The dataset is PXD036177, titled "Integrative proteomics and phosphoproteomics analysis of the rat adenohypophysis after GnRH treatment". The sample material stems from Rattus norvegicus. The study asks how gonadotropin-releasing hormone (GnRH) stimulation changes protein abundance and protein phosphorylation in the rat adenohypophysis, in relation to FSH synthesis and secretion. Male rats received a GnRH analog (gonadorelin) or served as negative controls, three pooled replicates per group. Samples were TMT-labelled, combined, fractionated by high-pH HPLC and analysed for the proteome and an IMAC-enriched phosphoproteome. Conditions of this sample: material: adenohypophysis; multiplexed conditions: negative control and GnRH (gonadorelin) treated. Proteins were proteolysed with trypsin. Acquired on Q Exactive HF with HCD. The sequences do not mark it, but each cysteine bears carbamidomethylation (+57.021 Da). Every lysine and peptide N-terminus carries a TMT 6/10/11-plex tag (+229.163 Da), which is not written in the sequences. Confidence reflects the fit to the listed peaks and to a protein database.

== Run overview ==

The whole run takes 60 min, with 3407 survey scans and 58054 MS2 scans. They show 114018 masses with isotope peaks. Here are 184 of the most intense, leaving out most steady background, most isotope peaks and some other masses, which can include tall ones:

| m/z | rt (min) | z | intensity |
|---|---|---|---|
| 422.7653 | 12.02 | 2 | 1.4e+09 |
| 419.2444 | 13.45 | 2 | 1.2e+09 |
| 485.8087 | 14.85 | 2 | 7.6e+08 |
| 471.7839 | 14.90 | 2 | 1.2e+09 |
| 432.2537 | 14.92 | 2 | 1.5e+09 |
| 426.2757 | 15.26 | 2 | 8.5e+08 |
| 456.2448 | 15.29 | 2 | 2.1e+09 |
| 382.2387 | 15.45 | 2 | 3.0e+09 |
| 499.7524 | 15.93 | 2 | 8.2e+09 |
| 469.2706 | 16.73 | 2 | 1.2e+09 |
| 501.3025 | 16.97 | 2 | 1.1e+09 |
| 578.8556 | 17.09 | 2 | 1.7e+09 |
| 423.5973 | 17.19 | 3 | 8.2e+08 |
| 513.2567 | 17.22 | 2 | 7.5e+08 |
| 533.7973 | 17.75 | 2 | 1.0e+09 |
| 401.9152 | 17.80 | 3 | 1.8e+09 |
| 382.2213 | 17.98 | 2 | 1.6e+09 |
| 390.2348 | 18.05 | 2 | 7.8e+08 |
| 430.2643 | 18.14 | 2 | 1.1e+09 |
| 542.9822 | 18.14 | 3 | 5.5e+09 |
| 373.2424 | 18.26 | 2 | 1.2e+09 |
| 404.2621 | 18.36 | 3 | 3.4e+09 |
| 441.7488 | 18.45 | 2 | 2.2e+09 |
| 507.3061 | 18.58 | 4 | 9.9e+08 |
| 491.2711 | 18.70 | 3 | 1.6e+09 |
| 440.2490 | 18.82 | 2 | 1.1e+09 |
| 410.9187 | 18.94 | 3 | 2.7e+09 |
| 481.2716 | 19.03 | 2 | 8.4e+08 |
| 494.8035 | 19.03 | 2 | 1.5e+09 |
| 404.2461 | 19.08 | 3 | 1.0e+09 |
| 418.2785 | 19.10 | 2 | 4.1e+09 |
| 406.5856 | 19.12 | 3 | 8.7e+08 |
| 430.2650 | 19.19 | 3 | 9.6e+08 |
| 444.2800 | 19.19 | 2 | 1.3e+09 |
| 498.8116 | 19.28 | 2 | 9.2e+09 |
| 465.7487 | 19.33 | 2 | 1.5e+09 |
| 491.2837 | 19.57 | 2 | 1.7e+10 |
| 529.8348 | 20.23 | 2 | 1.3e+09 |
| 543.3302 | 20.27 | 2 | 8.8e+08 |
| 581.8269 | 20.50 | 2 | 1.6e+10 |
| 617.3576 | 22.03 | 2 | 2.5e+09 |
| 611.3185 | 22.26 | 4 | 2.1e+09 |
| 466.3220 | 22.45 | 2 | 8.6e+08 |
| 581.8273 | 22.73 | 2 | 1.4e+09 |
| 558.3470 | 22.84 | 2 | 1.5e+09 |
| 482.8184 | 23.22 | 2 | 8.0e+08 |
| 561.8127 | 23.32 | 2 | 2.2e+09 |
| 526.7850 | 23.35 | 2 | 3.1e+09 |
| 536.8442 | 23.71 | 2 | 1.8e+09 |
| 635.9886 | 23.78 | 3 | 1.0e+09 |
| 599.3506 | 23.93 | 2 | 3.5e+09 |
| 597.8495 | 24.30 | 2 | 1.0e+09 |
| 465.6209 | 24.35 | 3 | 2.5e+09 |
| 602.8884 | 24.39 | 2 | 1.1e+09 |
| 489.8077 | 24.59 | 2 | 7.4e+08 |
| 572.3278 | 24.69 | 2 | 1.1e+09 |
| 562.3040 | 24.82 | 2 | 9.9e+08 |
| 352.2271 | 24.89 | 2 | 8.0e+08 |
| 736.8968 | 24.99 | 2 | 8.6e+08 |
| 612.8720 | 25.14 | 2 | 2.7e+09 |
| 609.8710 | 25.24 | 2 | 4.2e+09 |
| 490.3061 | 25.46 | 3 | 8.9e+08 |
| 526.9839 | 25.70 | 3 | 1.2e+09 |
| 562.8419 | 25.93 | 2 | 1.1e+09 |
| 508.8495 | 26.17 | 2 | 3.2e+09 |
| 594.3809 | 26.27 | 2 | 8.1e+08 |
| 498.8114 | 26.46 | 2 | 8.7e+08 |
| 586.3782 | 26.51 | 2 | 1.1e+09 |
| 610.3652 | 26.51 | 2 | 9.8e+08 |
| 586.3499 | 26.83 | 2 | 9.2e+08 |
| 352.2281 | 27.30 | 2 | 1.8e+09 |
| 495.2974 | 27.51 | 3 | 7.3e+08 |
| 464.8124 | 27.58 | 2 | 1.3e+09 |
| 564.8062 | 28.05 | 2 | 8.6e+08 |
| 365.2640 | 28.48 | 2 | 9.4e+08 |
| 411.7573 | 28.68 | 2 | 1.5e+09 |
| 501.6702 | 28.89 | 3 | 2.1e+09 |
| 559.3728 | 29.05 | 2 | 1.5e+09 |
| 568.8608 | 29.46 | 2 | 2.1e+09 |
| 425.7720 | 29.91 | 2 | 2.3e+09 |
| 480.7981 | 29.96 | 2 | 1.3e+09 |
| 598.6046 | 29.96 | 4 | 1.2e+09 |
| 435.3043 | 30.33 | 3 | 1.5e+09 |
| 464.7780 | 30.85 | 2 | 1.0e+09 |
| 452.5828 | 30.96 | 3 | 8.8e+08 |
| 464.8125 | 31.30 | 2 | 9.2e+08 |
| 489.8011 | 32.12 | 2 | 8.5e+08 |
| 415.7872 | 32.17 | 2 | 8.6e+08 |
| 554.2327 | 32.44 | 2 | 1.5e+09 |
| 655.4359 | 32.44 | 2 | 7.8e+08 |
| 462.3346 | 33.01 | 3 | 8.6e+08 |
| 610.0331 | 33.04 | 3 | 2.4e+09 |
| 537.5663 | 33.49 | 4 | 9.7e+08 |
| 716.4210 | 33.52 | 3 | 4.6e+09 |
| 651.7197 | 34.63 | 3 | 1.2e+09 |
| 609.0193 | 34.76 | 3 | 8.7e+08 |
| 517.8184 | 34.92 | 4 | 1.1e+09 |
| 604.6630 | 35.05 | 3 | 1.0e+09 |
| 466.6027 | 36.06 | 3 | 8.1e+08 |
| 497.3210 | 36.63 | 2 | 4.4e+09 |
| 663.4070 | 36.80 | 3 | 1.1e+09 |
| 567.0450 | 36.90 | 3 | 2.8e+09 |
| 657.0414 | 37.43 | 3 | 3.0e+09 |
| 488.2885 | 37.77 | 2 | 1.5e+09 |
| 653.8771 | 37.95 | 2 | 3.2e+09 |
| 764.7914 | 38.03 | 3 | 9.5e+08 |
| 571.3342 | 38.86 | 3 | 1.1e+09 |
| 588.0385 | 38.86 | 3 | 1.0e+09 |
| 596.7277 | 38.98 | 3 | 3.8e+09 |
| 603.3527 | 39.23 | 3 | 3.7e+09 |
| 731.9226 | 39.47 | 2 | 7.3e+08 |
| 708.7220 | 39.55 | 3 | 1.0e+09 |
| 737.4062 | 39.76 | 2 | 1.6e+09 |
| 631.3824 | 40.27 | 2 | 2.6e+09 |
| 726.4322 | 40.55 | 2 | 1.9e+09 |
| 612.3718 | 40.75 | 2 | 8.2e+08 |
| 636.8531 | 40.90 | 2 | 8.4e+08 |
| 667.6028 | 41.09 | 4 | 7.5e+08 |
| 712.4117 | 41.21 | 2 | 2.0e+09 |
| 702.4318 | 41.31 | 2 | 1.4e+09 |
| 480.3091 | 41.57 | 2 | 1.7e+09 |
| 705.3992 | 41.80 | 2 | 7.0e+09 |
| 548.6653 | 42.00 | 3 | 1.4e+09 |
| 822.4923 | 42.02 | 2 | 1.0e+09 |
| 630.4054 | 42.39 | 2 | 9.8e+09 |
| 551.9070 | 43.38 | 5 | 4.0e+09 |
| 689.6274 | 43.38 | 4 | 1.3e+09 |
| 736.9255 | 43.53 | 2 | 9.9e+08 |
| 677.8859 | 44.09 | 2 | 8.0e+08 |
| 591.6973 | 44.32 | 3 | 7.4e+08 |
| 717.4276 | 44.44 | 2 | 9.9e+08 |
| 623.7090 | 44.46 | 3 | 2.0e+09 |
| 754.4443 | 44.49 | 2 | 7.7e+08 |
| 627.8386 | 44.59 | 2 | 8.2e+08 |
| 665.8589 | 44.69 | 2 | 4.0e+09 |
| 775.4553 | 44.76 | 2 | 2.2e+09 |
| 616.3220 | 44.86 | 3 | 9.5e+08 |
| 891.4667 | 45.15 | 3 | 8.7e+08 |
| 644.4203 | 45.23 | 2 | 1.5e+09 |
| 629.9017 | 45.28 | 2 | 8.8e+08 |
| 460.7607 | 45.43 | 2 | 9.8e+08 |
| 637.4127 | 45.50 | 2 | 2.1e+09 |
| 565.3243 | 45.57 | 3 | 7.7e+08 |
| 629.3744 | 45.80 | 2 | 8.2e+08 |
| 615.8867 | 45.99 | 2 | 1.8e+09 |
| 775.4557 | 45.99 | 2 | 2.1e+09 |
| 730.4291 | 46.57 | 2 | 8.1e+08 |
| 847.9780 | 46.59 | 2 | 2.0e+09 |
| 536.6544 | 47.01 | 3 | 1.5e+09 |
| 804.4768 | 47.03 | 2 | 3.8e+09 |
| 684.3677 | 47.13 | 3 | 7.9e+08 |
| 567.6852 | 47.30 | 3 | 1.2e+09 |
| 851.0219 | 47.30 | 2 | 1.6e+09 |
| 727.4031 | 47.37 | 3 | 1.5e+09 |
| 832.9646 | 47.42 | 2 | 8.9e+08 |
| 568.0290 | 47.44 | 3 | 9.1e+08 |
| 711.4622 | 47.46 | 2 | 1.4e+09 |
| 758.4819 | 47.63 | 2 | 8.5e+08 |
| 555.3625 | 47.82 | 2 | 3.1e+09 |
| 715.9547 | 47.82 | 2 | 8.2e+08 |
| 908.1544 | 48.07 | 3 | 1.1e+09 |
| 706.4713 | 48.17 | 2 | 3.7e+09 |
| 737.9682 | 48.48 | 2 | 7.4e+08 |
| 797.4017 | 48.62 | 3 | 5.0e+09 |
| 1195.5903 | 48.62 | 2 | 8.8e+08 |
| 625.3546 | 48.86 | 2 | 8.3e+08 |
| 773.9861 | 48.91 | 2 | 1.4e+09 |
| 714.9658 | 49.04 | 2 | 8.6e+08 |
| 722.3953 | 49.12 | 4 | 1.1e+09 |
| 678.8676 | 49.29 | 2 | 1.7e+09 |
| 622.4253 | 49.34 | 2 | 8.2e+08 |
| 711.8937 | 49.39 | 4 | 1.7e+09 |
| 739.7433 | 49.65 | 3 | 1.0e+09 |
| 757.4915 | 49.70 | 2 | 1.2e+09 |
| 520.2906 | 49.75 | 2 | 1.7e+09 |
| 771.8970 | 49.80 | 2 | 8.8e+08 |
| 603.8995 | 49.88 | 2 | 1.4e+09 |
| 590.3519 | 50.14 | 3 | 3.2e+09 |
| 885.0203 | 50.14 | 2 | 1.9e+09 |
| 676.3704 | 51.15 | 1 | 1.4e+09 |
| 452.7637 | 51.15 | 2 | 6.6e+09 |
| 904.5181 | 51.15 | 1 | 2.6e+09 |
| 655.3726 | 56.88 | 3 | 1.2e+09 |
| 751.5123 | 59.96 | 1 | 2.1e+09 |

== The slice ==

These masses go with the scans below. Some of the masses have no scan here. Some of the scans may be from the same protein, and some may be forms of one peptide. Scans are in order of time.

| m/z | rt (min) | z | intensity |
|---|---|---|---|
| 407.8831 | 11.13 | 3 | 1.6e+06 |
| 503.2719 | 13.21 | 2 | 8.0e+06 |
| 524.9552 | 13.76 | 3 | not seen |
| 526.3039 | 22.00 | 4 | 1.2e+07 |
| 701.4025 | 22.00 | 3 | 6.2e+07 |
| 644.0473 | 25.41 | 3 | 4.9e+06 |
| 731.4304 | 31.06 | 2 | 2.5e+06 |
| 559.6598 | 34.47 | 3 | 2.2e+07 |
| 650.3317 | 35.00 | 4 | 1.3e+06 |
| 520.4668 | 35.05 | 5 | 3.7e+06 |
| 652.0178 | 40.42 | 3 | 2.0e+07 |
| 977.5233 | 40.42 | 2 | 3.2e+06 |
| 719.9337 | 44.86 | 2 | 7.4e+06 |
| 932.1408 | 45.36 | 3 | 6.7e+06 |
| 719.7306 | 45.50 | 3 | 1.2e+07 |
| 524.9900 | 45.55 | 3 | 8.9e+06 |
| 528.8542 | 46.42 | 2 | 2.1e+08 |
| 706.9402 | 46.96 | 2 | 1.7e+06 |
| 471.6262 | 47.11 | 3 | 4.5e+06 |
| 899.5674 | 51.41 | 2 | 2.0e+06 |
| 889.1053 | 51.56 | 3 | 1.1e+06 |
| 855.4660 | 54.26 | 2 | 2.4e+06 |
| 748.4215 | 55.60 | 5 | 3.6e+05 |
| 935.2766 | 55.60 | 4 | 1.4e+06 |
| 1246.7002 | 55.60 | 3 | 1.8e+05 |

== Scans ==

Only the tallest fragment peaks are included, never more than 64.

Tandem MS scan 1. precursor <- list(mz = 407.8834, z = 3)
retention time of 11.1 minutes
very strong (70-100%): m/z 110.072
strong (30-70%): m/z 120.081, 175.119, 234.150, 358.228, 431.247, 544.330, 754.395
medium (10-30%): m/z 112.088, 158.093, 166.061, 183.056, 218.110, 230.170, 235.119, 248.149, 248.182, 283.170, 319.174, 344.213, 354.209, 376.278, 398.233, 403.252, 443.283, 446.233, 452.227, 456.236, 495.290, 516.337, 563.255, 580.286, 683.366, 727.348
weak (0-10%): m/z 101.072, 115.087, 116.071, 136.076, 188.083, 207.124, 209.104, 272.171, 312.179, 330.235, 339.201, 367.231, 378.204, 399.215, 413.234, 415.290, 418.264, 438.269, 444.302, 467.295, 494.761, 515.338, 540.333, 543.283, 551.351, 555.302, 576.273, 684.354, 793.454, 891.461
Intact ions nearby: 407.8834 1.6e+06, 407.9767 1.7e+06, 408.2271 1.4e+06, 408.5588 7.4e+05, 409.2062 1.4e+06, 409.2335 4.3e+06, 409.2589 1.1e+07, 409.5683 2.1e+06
Assignments: 175.119 (y1 +R) | 452.227 (y3 +NY) | 580.286 (y4 +Q) | 727.348 (y5 +F) | 358.228 (b1 +Q) | 495.290 (b2 +H) | 248.149 (b2++) | 158.093 (y1-NH3) | 563.255 (y4-NH3) | 330.235 (a1) | 467.295 (a2) | 101.072 (imm(Q)) | 110.072 (imm(H)) | 112.088 (imm(R-NH3)) | 120.081 (imm(F)) | 136.076 (imm(Y)) | 230.170 (intact tag)
Matches: {"QHFQNYR": "probable, 95%"}
Likely co-fragmented peptide: GGSLPPHAQVHGSR (4+), giving 319.174 (y3) | 344.213 (b2) | 431.247 (b3) | 456.236 (y4) | 544.330 (b4) | 555.302 (y5) | 754.395 (y7) | 891.461 (y8)

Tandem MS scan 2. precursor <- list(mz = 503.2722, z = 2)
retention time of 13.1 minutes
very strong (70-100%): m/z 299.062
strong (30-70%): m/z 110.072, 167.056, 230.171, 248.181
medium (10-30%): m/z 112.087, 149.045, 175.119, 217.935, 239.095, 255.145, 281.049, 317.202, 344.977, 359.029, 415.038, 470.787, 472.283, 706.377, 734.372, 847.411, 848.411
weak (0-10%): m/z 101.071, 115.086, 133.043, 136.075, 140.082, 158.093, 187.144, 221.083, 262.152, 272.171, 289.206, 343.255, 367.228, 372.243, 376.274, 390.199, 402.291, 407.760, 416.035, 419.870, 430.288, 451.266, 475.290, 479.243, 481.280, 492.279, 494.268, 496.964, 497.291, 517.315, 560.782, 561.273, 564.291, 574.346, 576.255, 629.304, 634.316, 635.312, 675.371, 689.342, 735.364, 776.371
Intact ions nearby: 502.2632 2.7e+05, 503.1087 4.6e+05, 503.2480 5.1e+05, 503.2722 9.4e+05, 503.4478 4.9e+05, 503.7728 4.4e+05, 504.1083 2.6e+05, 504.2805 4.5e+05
Assignments: 175.119 (y1 +R) | 272.171 (y2 +P) | 576.255 (y5 +SGC) | 689.342 (y6 +L) | 317.202 (b1 +S) | 430.288 (b2 +L) | 517.315 (b3 +S) | 574.346 (b4 +G) | 734.372 (b5 +C) | 158.093 (y1-NH3) | 255.145 (y2-NH3) | 289.206 (a1) | 402.291 (a2) | 706.377 (a5) | 494.268 (prec-H2O++) | 112.087 (imm(R-NH3)) | 133.043 (imm(C(cam))) | 230.171 (intact tag)
Matches: {"SLSGCPR": "secure, 99%"}

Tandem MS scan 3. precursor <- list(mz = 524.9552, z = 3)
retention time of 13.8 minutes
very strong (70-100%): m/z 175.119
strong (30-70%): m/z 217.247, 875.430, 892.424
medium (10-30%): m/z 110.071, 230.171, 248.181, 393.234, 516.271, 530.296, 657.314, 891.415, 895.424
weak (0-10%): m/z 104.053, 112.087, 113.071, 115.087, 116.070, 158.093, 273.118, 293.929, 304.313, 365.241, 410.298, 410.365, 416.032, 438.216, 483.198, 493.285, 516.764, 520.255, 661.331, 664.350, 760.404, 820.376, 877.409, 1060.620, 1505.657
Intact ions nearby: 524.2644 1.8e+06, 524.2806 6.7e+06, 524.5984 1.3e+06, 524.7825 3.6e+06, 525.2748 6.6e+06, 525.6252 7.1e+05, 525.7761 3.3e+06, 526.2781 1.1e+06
Assignments: none
Matches: none found

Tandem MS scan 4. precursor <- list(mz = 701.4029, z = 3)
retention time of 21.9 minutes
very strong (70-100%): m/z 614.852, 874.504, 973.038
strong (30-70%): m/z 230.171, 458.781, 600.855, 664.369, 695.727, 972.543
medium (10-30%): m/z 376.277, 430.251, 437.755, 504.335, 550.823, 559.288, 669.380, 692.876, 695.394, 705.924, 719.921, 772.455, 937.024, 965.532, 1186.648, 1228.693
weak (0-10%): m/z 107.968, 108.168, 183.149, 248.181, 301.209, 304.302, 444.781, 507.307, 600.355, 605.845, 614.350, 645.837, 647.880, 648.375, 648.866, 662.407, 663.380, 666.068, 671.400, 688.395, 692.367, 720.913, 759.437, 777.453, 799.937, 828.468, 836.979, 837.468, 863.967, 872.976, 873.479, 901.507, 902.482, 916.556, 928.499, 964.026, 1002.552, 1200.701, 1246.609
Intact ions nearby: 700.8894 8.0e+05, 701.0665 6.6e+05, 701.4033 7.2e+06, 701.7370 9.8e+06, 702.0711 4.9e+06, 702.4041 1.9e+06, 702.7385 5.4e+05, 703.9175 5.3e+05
Assignments: 376.277 (y1 +K) | 504.335 (y2 +Q) | 664.369 (y3 +C) | 777.453 (y4 +I) | 874.504 (y5 +P) | 437.755 (y5++) | 1002.552 (y6 +Q) | 1186.648 (y8 +PS) | 772.455 (y9++ +K) | 836.979 (y10++ +E) | 901.507 (y11++ +E) | 301.209 (b1 +A) | 430.251 (b2 +E) | 559.288 (b3 +E) | 916.556 (b4 +K) | 458.781 (b4++) | 507.307 (b5++ +P) | 550.823 (b6++ +S) | 1228.693 (b7 +Q) | 614.852 (b7++) | 663.380 (b8++ +P) | 719.921 (b9++ +I) | 799.937 (b10++ +C) | 863.967 (b11++ +Q) | 759.437 (y4-H2O) | 828.468 (y10-NH3++) | 605.845 (b7-H2O++) | 1200.701 (a7) | 695.394 (prec-H2O+++) | 695.727 (prec-NH3+++) | 230.171 (intact tag)
Matches: {"AEEKPSQPICQK": "secure, 99%"}

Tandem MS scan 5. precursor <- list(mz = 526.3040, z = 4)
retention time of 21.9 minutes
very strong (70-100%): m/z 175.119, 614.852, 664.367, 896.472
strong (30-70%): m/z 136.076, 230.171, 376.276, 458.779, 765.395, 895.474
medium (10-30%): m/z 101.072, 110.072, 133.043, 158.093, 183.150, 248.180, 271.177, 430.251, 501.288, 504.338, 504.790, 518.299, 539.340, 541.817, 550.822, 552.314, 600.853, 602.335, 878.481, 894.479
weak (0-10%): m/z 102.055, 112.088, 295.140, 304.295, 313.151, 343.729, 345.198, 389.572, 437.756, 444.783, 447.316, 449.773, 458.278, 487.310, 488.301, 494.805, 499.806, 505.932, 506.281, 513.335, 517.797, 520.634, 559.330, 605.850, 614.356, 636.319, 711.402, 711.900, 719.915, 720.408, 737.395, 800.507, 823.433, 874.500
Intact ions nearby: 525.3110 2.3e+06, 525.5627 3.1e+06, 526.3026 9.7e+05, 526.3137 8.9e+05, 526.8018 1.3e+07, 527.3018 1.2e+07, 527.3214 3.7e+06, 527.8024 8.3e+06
The same neutral mass as scan 4, at another charge and at about the same time. Shared peaks include that scan's b6++, b7++, b9++, y1, y2, y3, y5 and y5++.
Assignments: 376.276 (y1 +K) | 504.338 (y2 +Q) | 664.367 (y3 +C) | 874.500 (y5 +PI) | 437.756 (y5++) | 430.251 (b2 +AE) | 458.779 (b4++ +EK) | 550.822 (b6++ +PS) | 614.852 (b7++ +Q) | 719.915 (b9++ +PI) | 487.310 (y2-NH3) | 449.773 (b4-H2O++) | 541.817 (b6-H2O++) | 605.850 (b7-H2O++) | 711.402 (b9-NH3++) | 295.140 (PSQ-H2O internal) | 313.151 (PSQ internal) | 101.072 (imm(Q)) | 102.055 (imm(E)) | 133.043 (imm(C(cam))) | 230.171 (intact tag) | 711.900 (b9-NH3++ isotope)
Matches: {"AEEKPSQPICQK": "secure, 99%"}

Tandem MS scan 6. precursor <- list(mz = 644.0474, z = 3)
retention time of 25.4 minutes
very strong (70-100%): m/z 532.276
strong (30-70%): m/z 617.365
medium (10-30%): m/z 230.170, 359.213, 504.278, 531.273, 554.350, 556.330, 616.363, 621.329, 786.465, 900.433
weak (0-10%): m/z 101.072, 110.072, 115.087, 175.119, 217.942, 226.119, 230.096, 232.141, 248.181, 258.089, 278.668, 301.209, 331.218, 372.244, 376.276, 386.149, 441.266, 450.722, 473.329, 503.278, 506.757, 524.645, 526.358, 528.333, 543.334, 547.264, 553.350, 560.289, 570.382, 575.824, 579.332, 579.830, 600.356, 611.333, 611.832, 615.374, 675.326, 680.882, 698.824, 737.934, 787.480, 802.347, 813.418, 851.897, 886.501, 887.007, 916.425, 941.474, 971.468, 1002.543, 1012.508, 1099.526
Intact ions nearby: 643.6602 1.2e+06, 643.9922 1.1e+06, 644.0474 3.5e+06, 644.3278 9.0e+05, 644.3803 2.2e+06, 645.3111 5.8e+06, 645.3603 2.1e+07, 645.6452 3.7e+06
Assignments: 376.276 (y1 +K) | 473.329 (y2 +P) | 570.382 (y3 +P) | 737.934 (y9++) | 786.465 (y10++ +P) | 524.645 (y10+++) | 359.213 (b1 +E) | 616.363 (b7++) | 680.882 (b8++ +E) | 331.218 (a1) | 230.170 (intact tag)
Matches: {"EPPSAYKEPPK": "secure, 99%"}

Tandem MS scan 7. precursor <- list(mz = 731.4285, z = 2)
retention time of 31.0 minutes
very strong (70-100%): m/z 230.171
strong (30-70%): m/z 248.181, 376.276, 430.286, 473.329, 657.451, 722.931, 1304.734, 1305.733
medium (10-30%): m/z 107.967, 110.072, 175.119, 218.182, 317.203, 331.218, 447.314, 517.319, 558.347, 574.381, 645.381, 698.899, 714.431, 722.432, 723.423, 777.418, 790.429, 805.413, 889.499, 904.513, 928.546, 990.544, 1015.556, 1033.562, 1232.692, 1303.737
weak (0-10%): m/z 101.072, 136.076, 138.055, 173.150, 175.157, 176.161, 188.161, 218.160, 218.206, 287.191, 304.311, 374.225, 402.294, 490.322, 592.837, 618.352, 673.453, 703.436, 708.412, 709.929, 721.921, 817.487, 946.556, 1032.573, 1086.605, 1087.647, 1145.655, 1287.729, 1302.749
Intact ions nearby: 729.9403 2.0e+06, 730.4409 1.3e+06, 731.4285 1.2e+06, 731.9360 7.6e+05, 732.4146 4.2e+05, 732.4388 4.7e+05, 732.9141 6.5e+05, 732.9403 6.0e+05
Assignments: 376.276 (y1 +K) | 447.314 (y2 +A) | 657.451 (y4 +PL) | 817.487 (y5 +C) | 904.513 (y6 +S) | 1032.573 (y7 +Q) | 1145.655 (y8 +L) | 317.203 (b1 +S) | 430.286 (b2 +L) | 558.347 (b3 +Q) | 645.381 (b4 +S) | 805.413 (b5 +C) | 1015.556 (b7 +PL) | 402.294 (a2) | 777.418 (a5) | 722.432 (prec-H2O++) | 101.072 (imm(Q)) | 230.171 (intact tag) | 722.931 (prec-H2O++ isotope)
Matches: {"SLQSCPLAK": "secure, 99%"}

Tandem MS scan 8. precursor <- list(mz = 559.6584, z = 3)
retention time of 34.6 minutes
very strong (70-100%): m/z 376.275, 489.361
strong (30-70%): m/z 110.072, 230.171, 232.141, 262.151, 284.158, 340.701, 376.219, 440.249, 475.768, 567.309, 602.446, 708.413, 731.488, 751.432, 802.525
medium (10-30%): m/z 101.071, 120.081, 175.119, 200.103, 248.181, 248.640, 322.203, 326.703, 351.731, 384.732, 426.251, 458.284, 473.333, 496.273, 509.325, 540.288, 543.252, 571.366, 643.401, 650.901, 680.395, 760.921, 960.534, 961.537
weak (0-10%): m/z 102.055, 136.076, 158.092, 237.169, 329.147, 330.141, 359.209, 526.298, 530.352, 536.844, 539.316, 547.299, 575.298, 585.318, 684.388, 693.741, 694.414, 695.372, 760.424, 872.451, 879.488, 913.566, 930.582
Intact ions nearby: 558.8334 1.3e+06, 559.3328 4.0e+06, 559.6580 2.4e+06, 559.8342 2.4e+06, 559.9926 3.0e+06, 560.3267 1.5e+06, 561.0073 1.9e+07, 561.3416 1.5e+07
Assignments: 175.119 (y1 +R) | 262.151 (y2 +S) | 351.731 (b2++ +KD) | 536.844 (b6++) | 650.901 (b8++ +LD) | 708.413 (b9++ +D) | 158.092 (y1-NH3) | 230.171 (intact tag)
Matches: {"KDLSLGLDDSR": "probable, 90%"}

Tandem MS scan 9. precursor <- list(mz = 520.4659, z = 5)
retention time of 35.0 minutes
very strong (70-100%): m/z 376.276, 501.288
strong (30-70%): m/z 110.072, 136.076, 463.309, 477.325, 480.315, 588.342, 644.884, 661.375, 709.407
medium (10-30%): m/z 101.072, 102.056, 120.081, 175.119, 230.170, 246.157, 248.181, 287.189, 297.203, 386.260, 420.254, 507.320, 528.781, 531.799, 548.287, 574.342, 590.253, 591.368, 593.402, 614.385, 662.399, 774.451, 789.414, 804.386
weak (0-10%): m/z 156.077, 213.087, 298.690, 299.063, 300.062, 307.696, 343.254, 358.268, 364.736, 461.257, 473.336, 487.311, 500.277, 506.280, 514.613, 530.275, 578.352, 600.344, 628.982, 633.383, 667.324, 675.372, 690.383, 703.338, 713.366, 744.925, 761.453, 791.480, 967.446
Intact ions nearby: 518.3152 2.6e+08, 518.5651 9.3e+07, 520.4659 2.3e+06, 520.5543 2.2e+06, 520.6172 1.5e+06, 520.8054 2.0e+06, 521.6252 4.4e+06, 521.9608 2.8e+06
Assignments: 376.276 (y1 +K) | 477.325 (y2 +T) | 614.385 (y3 +H) | 307.696 (y3++) | 761.453 (y4 +F) | 487.311 (y6++ +VL) | 690.383 (y9++ +YQD) | 506.280 (y10+++ +H) | 628.982 (y13+++ +CAH) | 667.324 (y14+++ +D) | 287.189 (b1 +G) | 386.260 (b2 +V) | 501.288 (b3 +D) | 713.366 (b5 +PD) | 298.690 (y3-H2O++) | 600.344 (y8-NH3++) | 358.268 (a2) | 213.087 (DP internal) | 101.072 (imm(Q)) | 110.072 (imm(H)) | 120.081 (imm(F)) | 136.076 (imm(Y)) | 230.170 (intact tag)
Matches: {"GVDPDCAHHYQDVLFHTK as its M+1 isotope": "secure, 98%"}

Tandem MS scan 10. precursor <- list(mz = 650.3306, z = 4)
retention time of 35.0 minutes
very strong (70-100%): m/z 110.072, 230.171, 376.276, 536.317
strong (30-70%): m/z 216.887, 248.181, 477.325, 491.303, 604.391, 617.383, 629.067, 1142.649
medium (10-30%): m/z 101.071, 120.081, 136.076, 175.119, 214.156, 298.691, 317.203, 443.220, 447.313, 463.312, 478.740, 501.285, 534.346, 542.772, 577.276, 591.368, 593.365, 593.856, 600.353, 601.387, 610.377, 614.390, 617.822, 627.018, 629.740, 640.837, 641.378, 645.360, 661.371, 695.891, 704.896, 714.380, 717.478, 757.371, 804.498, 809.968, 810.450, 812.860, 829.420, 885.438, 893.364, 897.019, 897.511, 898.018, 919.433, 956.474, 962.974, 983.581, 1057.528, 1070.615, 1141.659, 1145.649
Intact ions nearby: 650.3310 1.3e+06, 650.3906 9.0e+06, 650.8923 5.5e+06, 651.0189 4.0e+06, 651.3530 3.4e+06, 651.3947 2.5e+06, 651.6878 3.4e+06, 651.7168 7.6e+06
Assignments: 376.276 (y1 +K) | 477.325 (y2 +T) | 614.390 (y3 +H) | 501.285 (b3 +GVD) | 812.860 (b12++) | 298.691 (y3-H2O++) | 1070.615 (y7-H2O) | 101.071 (imm(Q)) | 110.072 (imm(H)) | 120.081 (imm(F)) | 136.076 (imm(Y)) | 230.171 (intact tag)
Matches: {"GVDPDCAHHYQDVLFHTK as its M+1 isotope": "uncertain, 50%", "something unlisted": "uncertain, 50%"}

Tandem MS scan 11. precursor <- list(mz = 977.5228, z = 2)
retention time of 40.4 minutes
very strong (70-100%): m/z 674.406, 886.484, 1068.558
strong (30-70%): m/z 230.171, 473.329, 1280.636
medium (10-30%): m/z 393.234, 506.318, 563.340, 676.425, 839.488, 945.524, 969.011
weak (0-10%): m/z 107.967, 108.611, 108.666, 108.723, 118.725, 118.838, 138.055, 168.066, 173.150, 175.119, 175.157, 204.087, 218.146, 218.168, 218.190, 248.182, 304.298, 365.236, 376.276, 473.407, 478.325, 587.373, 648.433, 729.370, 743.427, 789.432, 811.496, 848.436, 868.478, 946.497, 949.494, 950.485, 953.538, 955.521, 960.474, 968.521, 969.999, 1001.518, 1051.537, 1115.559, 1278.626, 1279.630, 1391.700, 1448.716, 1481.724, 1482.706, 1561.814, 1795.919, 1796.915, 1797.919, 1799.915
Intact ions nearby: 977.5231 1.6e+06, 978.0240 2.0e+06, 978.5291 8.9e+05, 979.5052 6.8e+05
Assignments: 376.276 (y1 +K) | 473.329 (y2 +P) | 587.373 (y3 +N) | 674.406 (y4 +S) | 789.432 (y5 +N[+0.9840]) | 886.484 (y6 +P) | 1001.518 (y7 +D) | 1115.559 (y8 +N) | 1278.626 (y9 +Y) | 1391.700 (y10 +L) | 1448.716 (y11 +G) | 1561.814 (y12 +L) | 393.234 (b1 +Y) | 506.318 (b2 +L) | 563.340 (b3 +G) | 676.425 (b4 +L) | 839.488 (b5 +Y) | 953.538 (b6 +N) | 1068.558 (b7 +D) | 1280.636 (b9 +PN[+0.9840]) | 1481.724 (b11 +SN) | 868.478 (y6-H2O) | 1051.537 (b7-NH3) | 365.236 (a1) | 478.325 (a2) | 648.433 (a4) | 811.496 (a5) | 968.521 (prec-H2O++) | 969.011 (prec-NH3++) | 230.171 (intact tag) | 1279.630 (y9 isotope)
Matches: {"YLGLYNDPN[+0.9840]SNPK": "secure, 99%"}

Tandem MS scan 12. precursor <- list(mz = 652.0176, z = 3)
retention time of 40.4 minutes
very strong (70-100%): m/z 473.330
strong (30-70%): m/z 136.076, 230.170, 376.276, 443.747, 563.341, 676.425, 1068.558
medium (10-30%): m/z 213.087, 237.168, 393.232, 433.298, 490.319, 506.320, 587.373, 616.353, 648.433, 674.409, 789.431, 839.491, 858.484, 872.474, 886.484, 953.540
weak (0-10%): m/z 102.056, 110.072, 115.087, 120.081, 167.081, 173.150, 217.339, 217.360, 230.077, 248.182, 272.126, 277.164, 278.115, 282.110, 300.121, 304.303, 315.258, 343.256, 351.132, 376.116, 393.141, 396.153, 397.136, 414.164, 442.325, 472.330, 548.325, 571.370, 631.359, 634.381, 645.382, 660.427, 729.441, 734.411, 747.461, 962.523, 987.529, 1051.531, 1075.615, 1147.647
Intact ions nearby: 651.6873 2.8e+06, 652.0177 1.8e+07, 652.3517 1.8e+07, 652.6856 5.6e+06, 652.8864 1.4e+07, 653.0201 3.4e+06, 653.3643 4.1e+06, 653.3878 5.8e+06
Same neutral mass as scan 11, at another charge and at about the same time. Shared peaks include that scan's b6, b7, y1, y2, y3, y4, y5 and y6.
Assignments: 376.276 (y1 +K) | 473.330 (y2 +P) | 237.168 (y2++) | 587.373 (y3 +N) | 674.409 (y4 +S) | 789.431 (y5 +N[+0.9840]) | 886.484 (y6 +P) | 443.747 (y6++) | 393.232 (b1 +Y) | 506.320 (b2 +L) | 563.341 (b3 +G) | 676.425 (b4 +L) | 839.491 (b5 +Y) | 953.540 (b6 +N) | 1068.558 (b7 +D) | 1051.531 (b7-NH3) | 648.433 (a4) | 213.087 (DP internal) | 230.077 (ND internal) | 278.115 (YN internal) | 282.110 (PN[+0.9840]S-H2O internal) | 300.121 (PN[+0.9840]S internal) | 393.141 (YND internal) | 414.164 (PN[+0.9840]SN internal) | 136.076 (imm(Y)) | 230.170 (intact tag)
Matches: {"YLGLYNDPN[+0.9840]SNPK": "secure, 99%"}

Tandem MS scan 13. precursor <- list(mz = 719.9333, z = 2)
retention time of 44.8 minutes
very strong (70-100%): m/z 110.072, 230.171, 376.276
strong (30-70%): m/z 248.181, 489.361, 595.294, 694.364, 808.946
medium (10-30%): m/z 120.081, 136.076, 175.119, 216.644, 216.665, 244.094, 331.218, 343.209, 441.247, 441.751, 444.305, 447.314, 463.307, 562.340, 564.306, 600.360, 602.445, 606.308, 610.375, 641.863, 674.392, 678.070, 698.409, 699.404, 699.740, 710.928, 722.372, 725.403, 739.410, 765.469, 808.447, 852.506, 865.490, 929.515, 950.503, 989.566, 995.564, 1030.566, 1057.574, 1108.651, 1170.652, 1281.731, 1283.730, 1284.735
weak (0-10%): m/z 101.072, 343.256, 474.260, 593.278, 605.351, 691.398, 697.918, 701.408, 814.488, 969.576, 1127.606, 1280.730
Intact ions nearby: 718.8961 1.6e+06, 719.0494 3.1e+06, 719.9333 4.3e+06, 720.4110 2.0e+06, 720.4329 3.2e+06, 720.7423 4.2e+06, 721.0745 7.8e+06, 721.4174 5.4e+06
Assignments: 376.276 (y1 +K) | 489.361 (y2 +L) | 765.469 (y4 +FE) | 995.564 (y6 +TE) | 1108.651 (y7 +I) | 331.218 (b1 +T) | 444.305 (b2 +I) | 674.392 (b4 +TE) | 950.503 (b6 +FE) | 710.928 (prec-H2O++) | 120.081 (imm(F)) | 230.171 (intact tag)
Matches: {"TITEFELK": "secure, 99%"}
Likely co-fragmented peptide: QLETIDQLHLEYAK (3+), giving 447.314 (y2) | 600.360 (b3) | 610.375 (y3) | 701.408 (b4) | 814.488 (b5) | 852.506 (y5) | 929.515 (b6) | 989.566 (y6) | 1057.574 (b7) | 1170.652 (b8)

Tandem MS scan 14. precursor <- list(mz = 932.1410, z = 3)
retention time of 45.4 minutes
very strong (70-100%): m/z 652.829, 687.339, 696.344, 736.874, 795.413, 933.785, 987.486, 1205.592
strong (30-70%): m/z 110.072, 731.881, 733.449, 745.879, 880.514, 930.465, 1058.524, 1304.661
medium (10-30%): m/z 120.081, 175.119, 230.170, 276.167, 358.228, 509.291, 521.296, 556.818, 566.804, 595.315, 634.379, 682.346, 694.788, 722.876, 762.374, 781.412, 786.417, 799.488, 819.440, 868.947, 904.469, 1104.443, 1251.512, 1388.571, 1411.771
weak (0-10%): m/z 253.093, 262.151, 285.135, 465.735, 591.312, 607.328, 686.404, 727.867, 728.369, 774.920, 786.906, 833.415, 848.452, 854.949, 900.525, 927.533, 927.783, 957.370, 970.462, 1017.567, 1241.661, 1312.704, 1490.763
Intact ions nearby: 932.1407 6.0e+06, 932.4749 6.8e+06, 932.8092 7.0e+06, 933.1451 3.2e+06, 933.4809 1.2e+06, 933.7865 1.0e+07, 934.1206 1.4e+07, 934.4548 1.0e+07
Assignments: 175.119 (y1 +R) | 276.167 (y2 +T) | 591.312 (y5 +SVE) | 762.374 (y7 +GN) | 833.415 (y8 +A) | 930.465 (y9 +P) | 465.735 (y9++) | 987.486 (y10 +G) | 1058.524 (y11 +A) | 1205.592 (y12 +F) | 358.228 (b1 +Q) | 521.296 (b2 +Y) | 634.379 (b3 +L) | 733.449 (b4 +V) | 880.514 (b5 +F) | 1017.567 (b6 +H) | 509.291 (b6++) | 566.804 (b7++ +D) | 595.315 (b8++ +G) | 1304.661 (b9 +D) | 652.829 (b9++) | 696.344 (b10++ +S) | 1490.763 (b11 +V) | 745.879 (b11++) | 795.413 (b12++ +V) | 868.947 (b13++ +F) | 904.469 (b14++ +A) | 687.339 (y6-H2O) | 970.462 (y10-NH3) | 736.874 (b11-H2O++) | 786.906 (b12-NH3++) | 253.093 (HD internal) | 285.135 (FH internal) | 110.072 (imm(H)) | 120.081 (imm(F)) | 230.170 (intact tag)
Matches: {"QYLVFHDGDSVVFAGPAGNSVETR": "secure, 99%"}

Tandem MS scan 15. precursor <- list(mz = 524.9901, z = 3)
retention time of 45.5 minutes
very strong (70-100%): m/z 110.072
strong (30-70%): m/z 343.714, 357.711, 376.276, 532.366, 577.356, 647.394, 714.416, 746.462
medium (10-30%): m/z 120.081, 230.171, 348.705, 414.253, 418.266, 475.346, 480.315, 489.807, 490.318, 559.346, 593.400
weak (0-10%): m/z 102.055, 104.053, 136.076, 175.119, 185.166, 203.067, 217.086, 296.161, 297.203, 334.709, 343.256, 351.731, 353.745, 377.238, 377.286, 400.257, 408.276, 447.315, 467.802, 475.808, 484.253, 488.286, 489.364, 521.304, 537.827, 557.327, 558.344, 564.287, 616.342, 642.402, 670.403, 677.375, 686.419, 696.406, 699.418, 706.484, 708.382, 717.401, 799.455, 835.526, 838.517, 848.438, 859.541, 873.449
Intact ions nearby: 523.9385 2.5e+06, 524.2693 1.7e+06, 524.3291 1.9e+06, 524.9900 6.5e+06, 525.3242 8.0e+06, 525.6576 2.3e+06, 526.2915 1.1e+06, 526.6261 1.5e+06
Assignments: 376.276 (y1 +K) | 475.346 (y2 +V) | 532.366 (y3 +G) | 647.394 (y4 +D) | 746.462 (y5 +V) | 859.541 (y6 +L) | 377.238 (b1 +F) | 490.318 (b2 +L) | 577.356 (b3 +S) | 714.416 (b4 +H) | 357.711 (b4++) | 414.253 (b5++ +L) | 521.304 (b7++ +VD) | 489.807 (y7-H2O++) | 559.346 (b3-H2O) | 696.406 (b4-H2O) | 348.705 (b4-H2O++) | 686.419 (a4) | 110.072 (imm(H)) | 120.081 (imm(F)) | 230.171 (intact tag)
Matches: {"FLSHLVDGVK": "secure, 99%"}

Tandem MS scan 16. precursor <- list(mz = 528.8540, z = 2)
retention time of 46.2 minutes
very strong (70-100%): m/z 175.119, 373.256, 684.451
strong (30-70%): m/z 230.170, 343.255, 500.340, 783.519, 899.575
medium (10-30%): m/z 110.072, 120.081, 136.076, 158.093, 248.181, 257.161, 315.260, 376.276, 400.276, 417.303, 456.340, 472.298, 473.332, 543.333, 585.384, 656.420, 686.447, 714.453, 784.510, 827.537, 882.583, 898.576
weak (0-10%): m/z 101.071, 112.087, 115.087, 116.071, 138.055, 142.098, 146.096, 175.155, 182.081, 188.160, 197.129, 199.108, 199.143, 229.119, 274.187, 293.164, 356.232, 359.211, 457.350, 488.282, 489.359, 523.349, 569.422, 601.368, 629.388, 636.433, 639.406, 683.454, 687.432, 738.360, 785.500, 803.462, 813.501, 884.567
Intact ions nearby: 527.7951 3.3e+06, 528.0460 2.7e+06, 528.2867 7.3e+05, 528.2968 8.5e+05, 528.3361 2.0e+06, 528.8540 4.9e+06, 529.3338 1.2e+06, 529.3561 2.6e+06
Assignments: 175.119 (y1 +R) | 274.187 (y2 +V) | 373.256 (y3 +V) | 488.282 (y4 +D) | 601.368 (y5 +I) | 714.453 (y6 +I) | 343.255 (b1 +L) | 456.340 (b2 +I) | 569.422 (b3 +I) | 684.451 (b4 +D) | 783.519 (b5 +V) | 882.583 (b6 +V) | 158.093 (y1-NH3) | 257.161 (y2-NH3) | 356.232 (y3-NH3) | 315.260 (a1) | 199.143 (VV internal) | 229.119 (ID internal) | 112.087 (imm(R-NH3)) | 230.170 (intact tag)
Matches: {"LIIDVVR": "secure, 99%"}

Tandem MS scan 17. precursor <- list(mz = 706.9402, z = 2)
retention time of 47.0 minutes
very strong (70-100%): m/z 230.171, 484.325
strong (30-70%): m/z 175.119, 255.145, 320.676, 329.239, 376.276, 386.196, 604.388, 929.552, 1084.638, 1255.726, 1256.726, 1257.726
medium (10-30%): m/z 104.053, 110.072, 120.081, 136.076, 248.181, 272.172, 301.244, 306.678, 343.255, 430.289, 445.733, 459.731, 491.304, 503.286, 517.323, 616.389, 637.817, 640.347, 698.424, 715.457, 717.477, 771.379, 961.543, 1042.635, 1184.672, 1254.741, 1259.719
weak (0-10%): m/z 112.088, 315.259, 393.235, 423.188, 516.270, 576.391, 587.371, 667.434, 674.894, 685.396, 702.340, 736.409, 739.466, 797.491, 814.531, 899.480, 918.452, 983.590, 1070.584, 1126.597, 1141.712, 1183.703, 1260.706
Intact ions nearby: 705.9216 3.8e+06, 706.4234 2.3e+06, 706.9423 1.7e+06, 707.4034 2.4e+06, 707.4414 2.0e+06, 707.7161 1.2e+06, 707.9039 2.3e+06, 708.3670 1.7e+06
Assignments: 175.119 (y1 +R) | 272.172 (y2 +P) | 484.325 (y4 +IV) | 698.424 (y6 +VD) | 797.491 (y7 +V) | 983.590 (y9 +SV) | 1084.638 (y10 +T) | 329.239 (b1 +V) | 430.289 (b2 +T) | 517.323 (b3 +S) | 616.389 (b4 +V) | 715.457 (b5 +V) | 814.531 (b6 +V) | 929.552 (b7 +D) | 1042.635 (b8 +I) | 1141.712 (b9 +V) | 255.145 (y2-NH3) | 301.244 (a1) | 112.088 (imm(R-NH3)) | 230.171 (intact tag)
Matches: {"VTSVVVDIVPR": "secure, 99%"}

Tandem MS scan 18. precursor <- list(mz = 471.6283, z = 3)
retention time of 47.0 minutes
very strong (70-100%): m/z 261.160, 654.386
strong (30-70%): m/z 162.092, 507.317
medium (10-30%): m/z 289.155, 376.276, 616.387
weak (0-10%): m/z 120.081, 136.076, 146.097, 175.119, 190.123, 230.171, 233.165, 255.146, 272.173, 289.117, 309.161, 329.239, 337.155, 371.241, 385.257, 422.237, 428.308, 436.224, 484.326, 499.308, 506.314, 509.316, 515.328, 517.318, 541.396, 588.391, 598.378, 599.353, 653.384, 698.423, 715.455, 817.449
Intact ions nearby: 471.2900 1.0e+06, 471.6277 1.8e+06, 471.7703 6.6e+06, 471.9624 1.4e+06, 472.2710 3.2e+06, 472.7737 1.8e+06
The same neutral mass as scan 17, at another charge and at about the same time. Shared peaks include that scan's b1, b3, b4, b5, y1, y2, y4 and y6.
Assignments: 175.119 (y1 +R) | 272.173 (y2 +P) | 371.241 (y3 +V) | 484.326 (y4 +I) | 599.353 (y5 +D) | 698.423 (y6 +V) | 329.239 (b1 +V) | 517.318 (b3 +TS) | 616.387 (b4 +V) | 715.455 (b5 +V) | 255.146 (y2-NH3) | 499.308 (b3-H2O) | 598.378 (b4-H2O) | 588.391 (a4) | 230.171 (intact tag)
Matches: {"VTSVVVDIVPR": "probable, 90%"}

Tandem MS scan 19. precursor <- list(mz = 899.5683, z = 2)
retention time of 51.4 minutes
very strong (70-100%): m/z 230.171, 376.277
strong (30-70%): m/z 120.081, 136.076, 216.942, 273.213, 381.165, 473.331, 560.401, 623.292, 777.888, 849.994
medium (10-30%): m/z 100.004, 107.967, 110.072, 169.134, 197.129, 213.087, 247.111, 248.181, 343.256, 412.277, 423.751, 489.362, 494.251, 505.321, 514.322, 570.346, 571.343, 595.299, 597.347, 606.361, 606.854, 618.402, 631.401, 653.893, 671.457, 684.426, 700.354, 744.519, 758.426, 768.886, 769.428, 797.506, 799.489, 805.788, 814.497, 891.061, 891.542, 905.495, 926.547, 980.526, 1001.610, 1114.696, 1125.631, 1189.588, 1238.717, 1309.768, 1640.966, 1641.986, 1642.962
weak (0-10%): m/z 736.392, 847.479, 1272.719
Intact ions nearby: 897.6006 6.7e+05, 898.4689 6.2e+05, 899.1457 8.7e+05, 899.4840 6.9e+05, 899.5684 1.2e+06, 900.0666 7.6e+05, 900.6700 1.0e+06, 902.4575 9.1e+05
Assignments: 376.277 (y1 +K) | 489.362 (y2 +L) | 560.401 (y3 +A) | 744.519 (y5 +AI) | 1001.610 (y7 +EQ) | 1114.696 (y8 +L) | 514.322 (b3 +GNL) | 571.343 (b4 +G) | 684.426 (b5 +L) | 797.506 (b6 +L) | 926.547 (b7 +E) | 1125.631 (b9 +QA) | 1238.717 (b10 +I) | 1309.768 (b11 +A) | 891.061 (prec-NH3++) | 230.171 (intact tag)
Matches: {"GNLGLLEQAIALK": "secure, 99%"}

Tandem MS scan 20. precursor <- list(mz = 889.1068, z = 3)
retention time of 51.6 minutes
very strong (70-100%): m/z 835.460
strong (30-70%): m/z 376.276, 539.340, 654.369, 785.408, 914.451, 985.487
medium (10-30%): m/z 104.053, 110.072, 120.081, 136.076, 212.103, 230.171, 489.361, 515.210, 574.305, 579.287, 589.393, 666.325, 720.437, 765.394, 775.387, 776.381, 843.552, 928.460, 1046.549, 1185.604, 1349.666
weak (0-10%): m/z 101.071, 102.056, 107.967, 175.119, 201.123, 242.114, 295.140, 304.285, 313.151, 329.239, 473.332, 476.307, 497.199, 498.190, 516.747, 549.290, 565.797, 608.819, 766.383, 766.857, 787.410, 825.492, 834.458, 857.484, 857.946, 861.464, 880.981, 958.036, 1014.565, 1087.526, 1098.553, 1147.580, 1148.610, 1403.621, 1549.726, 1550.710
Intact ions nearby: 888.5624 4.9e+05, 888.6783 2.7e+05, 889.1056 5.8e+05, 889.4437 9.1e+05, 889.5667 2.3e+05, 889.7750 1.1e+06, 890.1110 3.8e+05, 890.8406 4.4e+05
Assignments: 376.276 (y1 +K) | 539.340 (y2 +Y) | 654.369 (y3 +D) | 785.408 (y4 +M) | 914.451 (y5 +E) | 985.487 (y6 +A) | 1185.604 (y8 +SL) | 329.239 (b1 +V) | 476.307 (b2 +F) | 589.393 (b3 +L) | 720.437 (b4 +M) | 835.460 (b5 +D) | 1046.549 (b7 +PN) | 1349.666 (b10 +TSD) | 1549.726 (b12-H2O) | 1550.710 (b12-NH3) | 201.123 (SL internal) | 212.103 (PN internal) | 295.140 (PNT-H2O internal) | 313.151 (PNT internal) | 515.210 (PNTSD internal) | 102.056 (imm(E)) | 104.053 (imm(M)) | 120.081 (imm(F)) | 136.076 (imm(Y)) | 230.171 (intact tag)
Matches: {"VFLMDPNTSDMSLAEMDYK": "secure, 99%"}

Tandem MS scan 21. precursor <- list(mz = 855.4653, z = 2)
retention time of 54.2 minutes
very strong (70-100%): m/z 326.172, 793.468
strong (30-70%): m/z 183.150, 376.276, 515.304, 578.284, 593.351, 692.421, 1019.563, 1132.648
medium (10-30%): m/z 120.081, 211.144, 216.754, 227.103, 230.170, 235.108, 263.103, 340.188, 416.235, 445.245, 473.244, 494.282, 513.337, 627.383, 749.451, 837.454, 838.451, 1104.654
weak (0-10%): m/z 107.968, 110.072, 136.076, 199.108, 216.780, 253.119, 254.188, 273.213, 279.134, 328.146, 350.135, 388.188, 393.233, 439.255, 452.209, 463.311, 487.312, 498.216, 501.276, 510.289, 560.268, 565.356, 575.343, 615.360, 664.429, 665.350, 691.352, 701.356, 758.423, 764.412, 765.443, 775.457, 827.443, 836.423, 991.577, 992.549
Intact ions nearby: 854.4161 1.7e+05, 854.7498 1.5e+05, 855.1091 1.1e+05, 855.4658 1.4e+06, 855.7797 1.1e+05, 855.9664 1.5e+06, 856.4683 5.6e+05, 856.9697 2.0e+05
Assignments: 253.119 (y2 +FS) | 578.284 (y5 +PID) | 393.233 (b1 +Y) | 494.282 (b2 +T) | 593.351 (b3 +V) | 692.421 (b4 +V) | 793.468 (b5 +T) | 1019.563 (b7 +PE) | 1132.648 (b8 +L) | 235.108 (y2-H2O) | 350.135 (y3-H2O) | 560.268 (y5-H2O) | 575.343 (b3-H2O) | 775.457 (b5-H2O) | 565.356 (a3) | 664.429 (a4) | 1104.654 (a8) | 183.150 (LP-CO internal) | 199.108 (TP internal) | 211.144 (LP internal) | 227.103 (PE internal) | 263.103 (DF internal) | 326.172 (PID internal) | 340.188 (PEL internal) | 439.255 (LPID internal) | 473.244 (PIDF internal) | 665.350 (PELPID internal) | 120.081 (imm(F)) | 136.076 (imm(Y)) | 230.170 (intact tag)
Matches: {"YTVVTPELPIDFS": "secure, 99%"}

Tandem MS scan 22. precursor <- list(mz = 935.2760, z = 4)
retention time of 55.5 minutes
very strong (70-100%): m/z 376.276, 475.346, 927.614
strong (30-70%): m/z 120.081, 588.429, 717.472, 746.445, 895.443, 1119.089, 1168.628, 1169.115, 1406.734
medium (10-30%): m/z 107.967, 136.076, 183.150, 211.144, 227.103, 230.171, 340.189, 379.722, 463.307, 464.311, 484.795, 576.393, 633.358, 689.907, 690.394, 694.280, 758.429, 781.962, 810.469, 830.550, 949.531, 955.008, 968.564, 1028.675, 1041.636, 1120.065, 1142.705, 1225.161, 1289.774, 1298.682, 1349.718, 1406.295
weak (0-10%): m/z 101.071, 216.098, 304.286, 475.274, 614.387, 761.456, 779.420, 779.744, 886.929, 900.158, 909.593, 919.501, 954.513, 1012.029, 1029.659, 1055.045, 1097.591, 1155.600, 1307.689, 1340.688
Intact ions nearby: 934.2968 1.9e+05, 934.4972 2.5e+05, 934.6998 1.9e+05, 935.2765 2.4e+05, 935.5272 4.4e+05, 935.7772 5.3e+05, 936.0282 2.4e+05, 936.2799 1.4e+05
Assignments: 376.276 (y1 +K) | 475.346 (y2 +V) | 588.429 (y3 +I) | 717.472 (y4 +E) | 830.550 (y5 +L) | 927.614 (y6 +P) | 464.311 (y6++) | 1041.636 (y7 +N) | 1142.705 (y8 +T) | 1289.774 (y9 +F) | 758.429 (b5) | 379.722 (b5++) | 968.564 (b7 +PL) | 484.795 (b7++) | 633.358 (b10++ +PAE) | 689.907 (b11++ +I) | 746.445 (b12++ +L) | 781.962 (b13++ +A) | 810.469 (b14++ +G) | 954.513 (b17++ +GCA) | 1055.045 (b20++ +GGS) | 1119.089 (b21++ +Q) | 1168.628 (b22++ +V) | 1225.161 (b23++ +I) | 1298.682 (b24++ +F) | 909.593 (y6-H2O) | 1340.688 (b25-NH3++) | 183.150 (IP-CO internal) | 211.144 (IP internal) | 216.098 (SQ internal) | 340.189 (PLE internal) | 101.071 (imm(Q)) | 120.081 (imm(F)) | 230.171 (intact tag) | 955.008 (b17++ isotope)
Matches: {"RDGSIPLPAEILAGGCAGGSQVIFTNPLEIVK": "secure, 99%"}

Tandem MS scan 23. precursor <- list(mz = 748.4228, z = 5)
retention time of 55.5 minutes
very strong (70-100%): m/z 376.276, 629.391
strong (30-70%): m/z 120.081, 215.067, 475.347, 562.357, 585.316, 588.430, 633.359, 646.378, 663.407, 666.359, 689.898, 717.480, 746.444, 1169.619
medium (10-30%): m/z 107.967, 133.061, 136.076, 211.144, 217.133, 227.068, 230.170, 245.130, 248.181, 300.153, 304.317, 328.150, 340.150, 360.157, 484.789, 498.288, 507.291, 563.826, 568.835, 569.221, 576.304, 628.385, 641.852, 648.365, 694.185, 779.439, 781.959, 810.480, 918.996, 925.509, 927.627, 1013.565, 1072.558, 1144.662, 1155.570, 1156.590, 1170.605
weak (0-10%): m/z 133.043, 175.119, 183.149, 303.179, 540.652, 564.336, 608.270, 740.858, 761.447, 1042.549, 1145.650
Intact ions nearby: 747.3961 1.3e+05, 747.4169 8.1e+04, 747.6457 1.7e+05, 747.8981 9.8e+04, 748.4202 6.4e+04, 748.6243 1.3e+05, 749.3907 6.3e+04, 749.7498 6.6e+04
The same neutral mass as scan 22, at another charge and at about the same time. Recurring here: that scan's b11++, b12++, b13++, b14++, y1, y2, y3 and y4.
Assignments: 376.276 (y1 +K) | 475.347 (y2 +V) | 588.430 (y3 +I) | 717.480 (y4 +E) | 648.365 (y30^5) | 484.789 (b7++) | 568.835 (b9++ +PA) | 633.359 (b10++ +E) | 689.898 (b11++ +I) | 746.444 (b12++ +L) | 781.959 (b13++ +A) | 810.480 (b14++ +G) | 918.996 (b16++ +GC) | 120.081 (imm(F)) | 133.043 (imm(C(cam))) | 230.170 (intact tag)
Matches: {"RDGSIPLPAEILAGGCAGGSQVIFTNPLEIVK": "probable, 90%"}

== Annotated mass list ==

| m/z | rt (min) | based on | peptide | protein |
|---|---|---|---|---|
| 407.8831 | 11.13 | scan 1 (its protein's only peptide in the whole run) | QHFQNYR | Agtpbp1 (rests on one peptide) |
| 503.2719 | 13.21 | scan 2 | SLSGCPR | Myt1 (or a close relative) |
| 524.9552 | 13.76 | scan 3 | unknown | - |
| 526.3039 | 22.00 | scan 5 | AEEKPSQPICQK | Tbl2 |
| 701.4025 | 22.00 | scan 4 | AEEKPSQPICQK | Tbl2 |
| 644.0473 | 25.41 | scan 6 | EPPSAYKEPPK | Cdk13 |
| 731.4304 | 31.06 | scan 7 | SLQSCPLAK | Myt1 |
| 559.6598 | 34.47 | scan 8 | KDLSLGLDDSR | Cdk13 |
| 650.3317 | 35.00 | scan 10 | GVDPDCAHHYQDVLFHTK as its M+1 isotope (uncertain) | Iqgap2, if the peptide is right |
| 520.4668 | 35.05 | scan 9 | GVDPDCAHHYQDVLFHTK as its M+1 isotope | Iqgap2 |
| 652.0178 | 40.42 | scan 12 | YLGLYNDPN[+0.9840]SNPK | Slc25a12 |
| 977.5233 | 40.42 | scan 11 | YLGLYNDPN[+0.9840]SNPK | Slc25a12 |
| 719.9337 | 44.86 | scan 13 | TITEFELK | Fras1 |
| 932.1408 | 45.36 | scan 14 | QYLVFHDGDSVVFAGPAGNSVETR | Apeh |
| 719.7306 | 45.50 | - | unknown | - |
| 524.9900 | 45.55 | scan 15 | FLSHLVDGVK | Xpo7 |
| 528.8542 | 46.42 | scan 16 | LIIDVVR | Iqgap2 |
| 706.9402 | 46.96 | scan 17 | VTSVVVDIVPR | Apeh |
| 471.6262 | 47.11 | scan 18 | VTSVVVDIVPR | Apeh |
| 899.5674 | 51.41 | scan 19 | GNLGLLEQAIALK | Myt1 |
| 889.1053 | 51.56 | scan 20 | VFLMDPNTSDMSLAEMDYK | Fras1 |
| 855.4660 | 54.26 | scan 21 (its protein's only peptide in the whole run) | YTVVTPELPIDFS | Tmem135 (rests on one peptide) |
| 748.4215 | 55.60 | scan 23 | RDGSIPLPAEILAGGCAGGSQVIFTNPLEIVK | Slc25a12 |
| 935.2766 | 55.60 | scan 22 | RDGSIPLPAEILAGGCAGGSQVIFTNPLEIVK | Slc25a12 |
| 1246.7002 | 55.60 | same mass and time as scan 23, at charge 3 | RDGSIPLPAEILAGGCAGGSQVIFTNPLEIVK | Slc25a12 |

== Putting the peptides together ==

- Scans 2, 7 and 19: 3 peptides of Myelin transcription factor 1 (Myt1, A0ABK0LH20). These scans cover residues 109-117, 435-447 and 923-929 of its 1184 residues. 1 of the peptides could also come from a close relative.
- Scans 6 and 8: 2 peptides of Cyclin-dependent kinase 13 (Cdk13, A0A8I6AEX0). These scans cover residues 288-298 and 1061-1071 of its 1527 residues.
- Scans 9 and 16: 2 peptides of IQ motif containing GTPase activating protein 2 (Iqgap2, A0A8I6AM38). These scans cover residues 485-502 and 1306-1312 of its 1575 residues. Scan 10 may belong here too.
- Scans 11, 12, 22 and 23: 2 peptides of Electrogenic aspartate/glutamate antiporter SLC25A12, mitochondrial (Slc25a12, F1LX07). These scans cover residues 43-55 and 419-450 of its 676 residues.
- Scans 13 and 20: 2 peptides of Extracellular matrix organizing protein FRAS1 (Fras1, A0A8I6AIZ0). These scans cover residues 2331-2338 and 3676-3694 of its 4014 residues.
- Scans 14, 17 and 18: 2 peptides of Acylamino-acid-releasing enzyme (Apeh, P13676). These scans cover residues 66-89 and 340-350 of its 732 residues.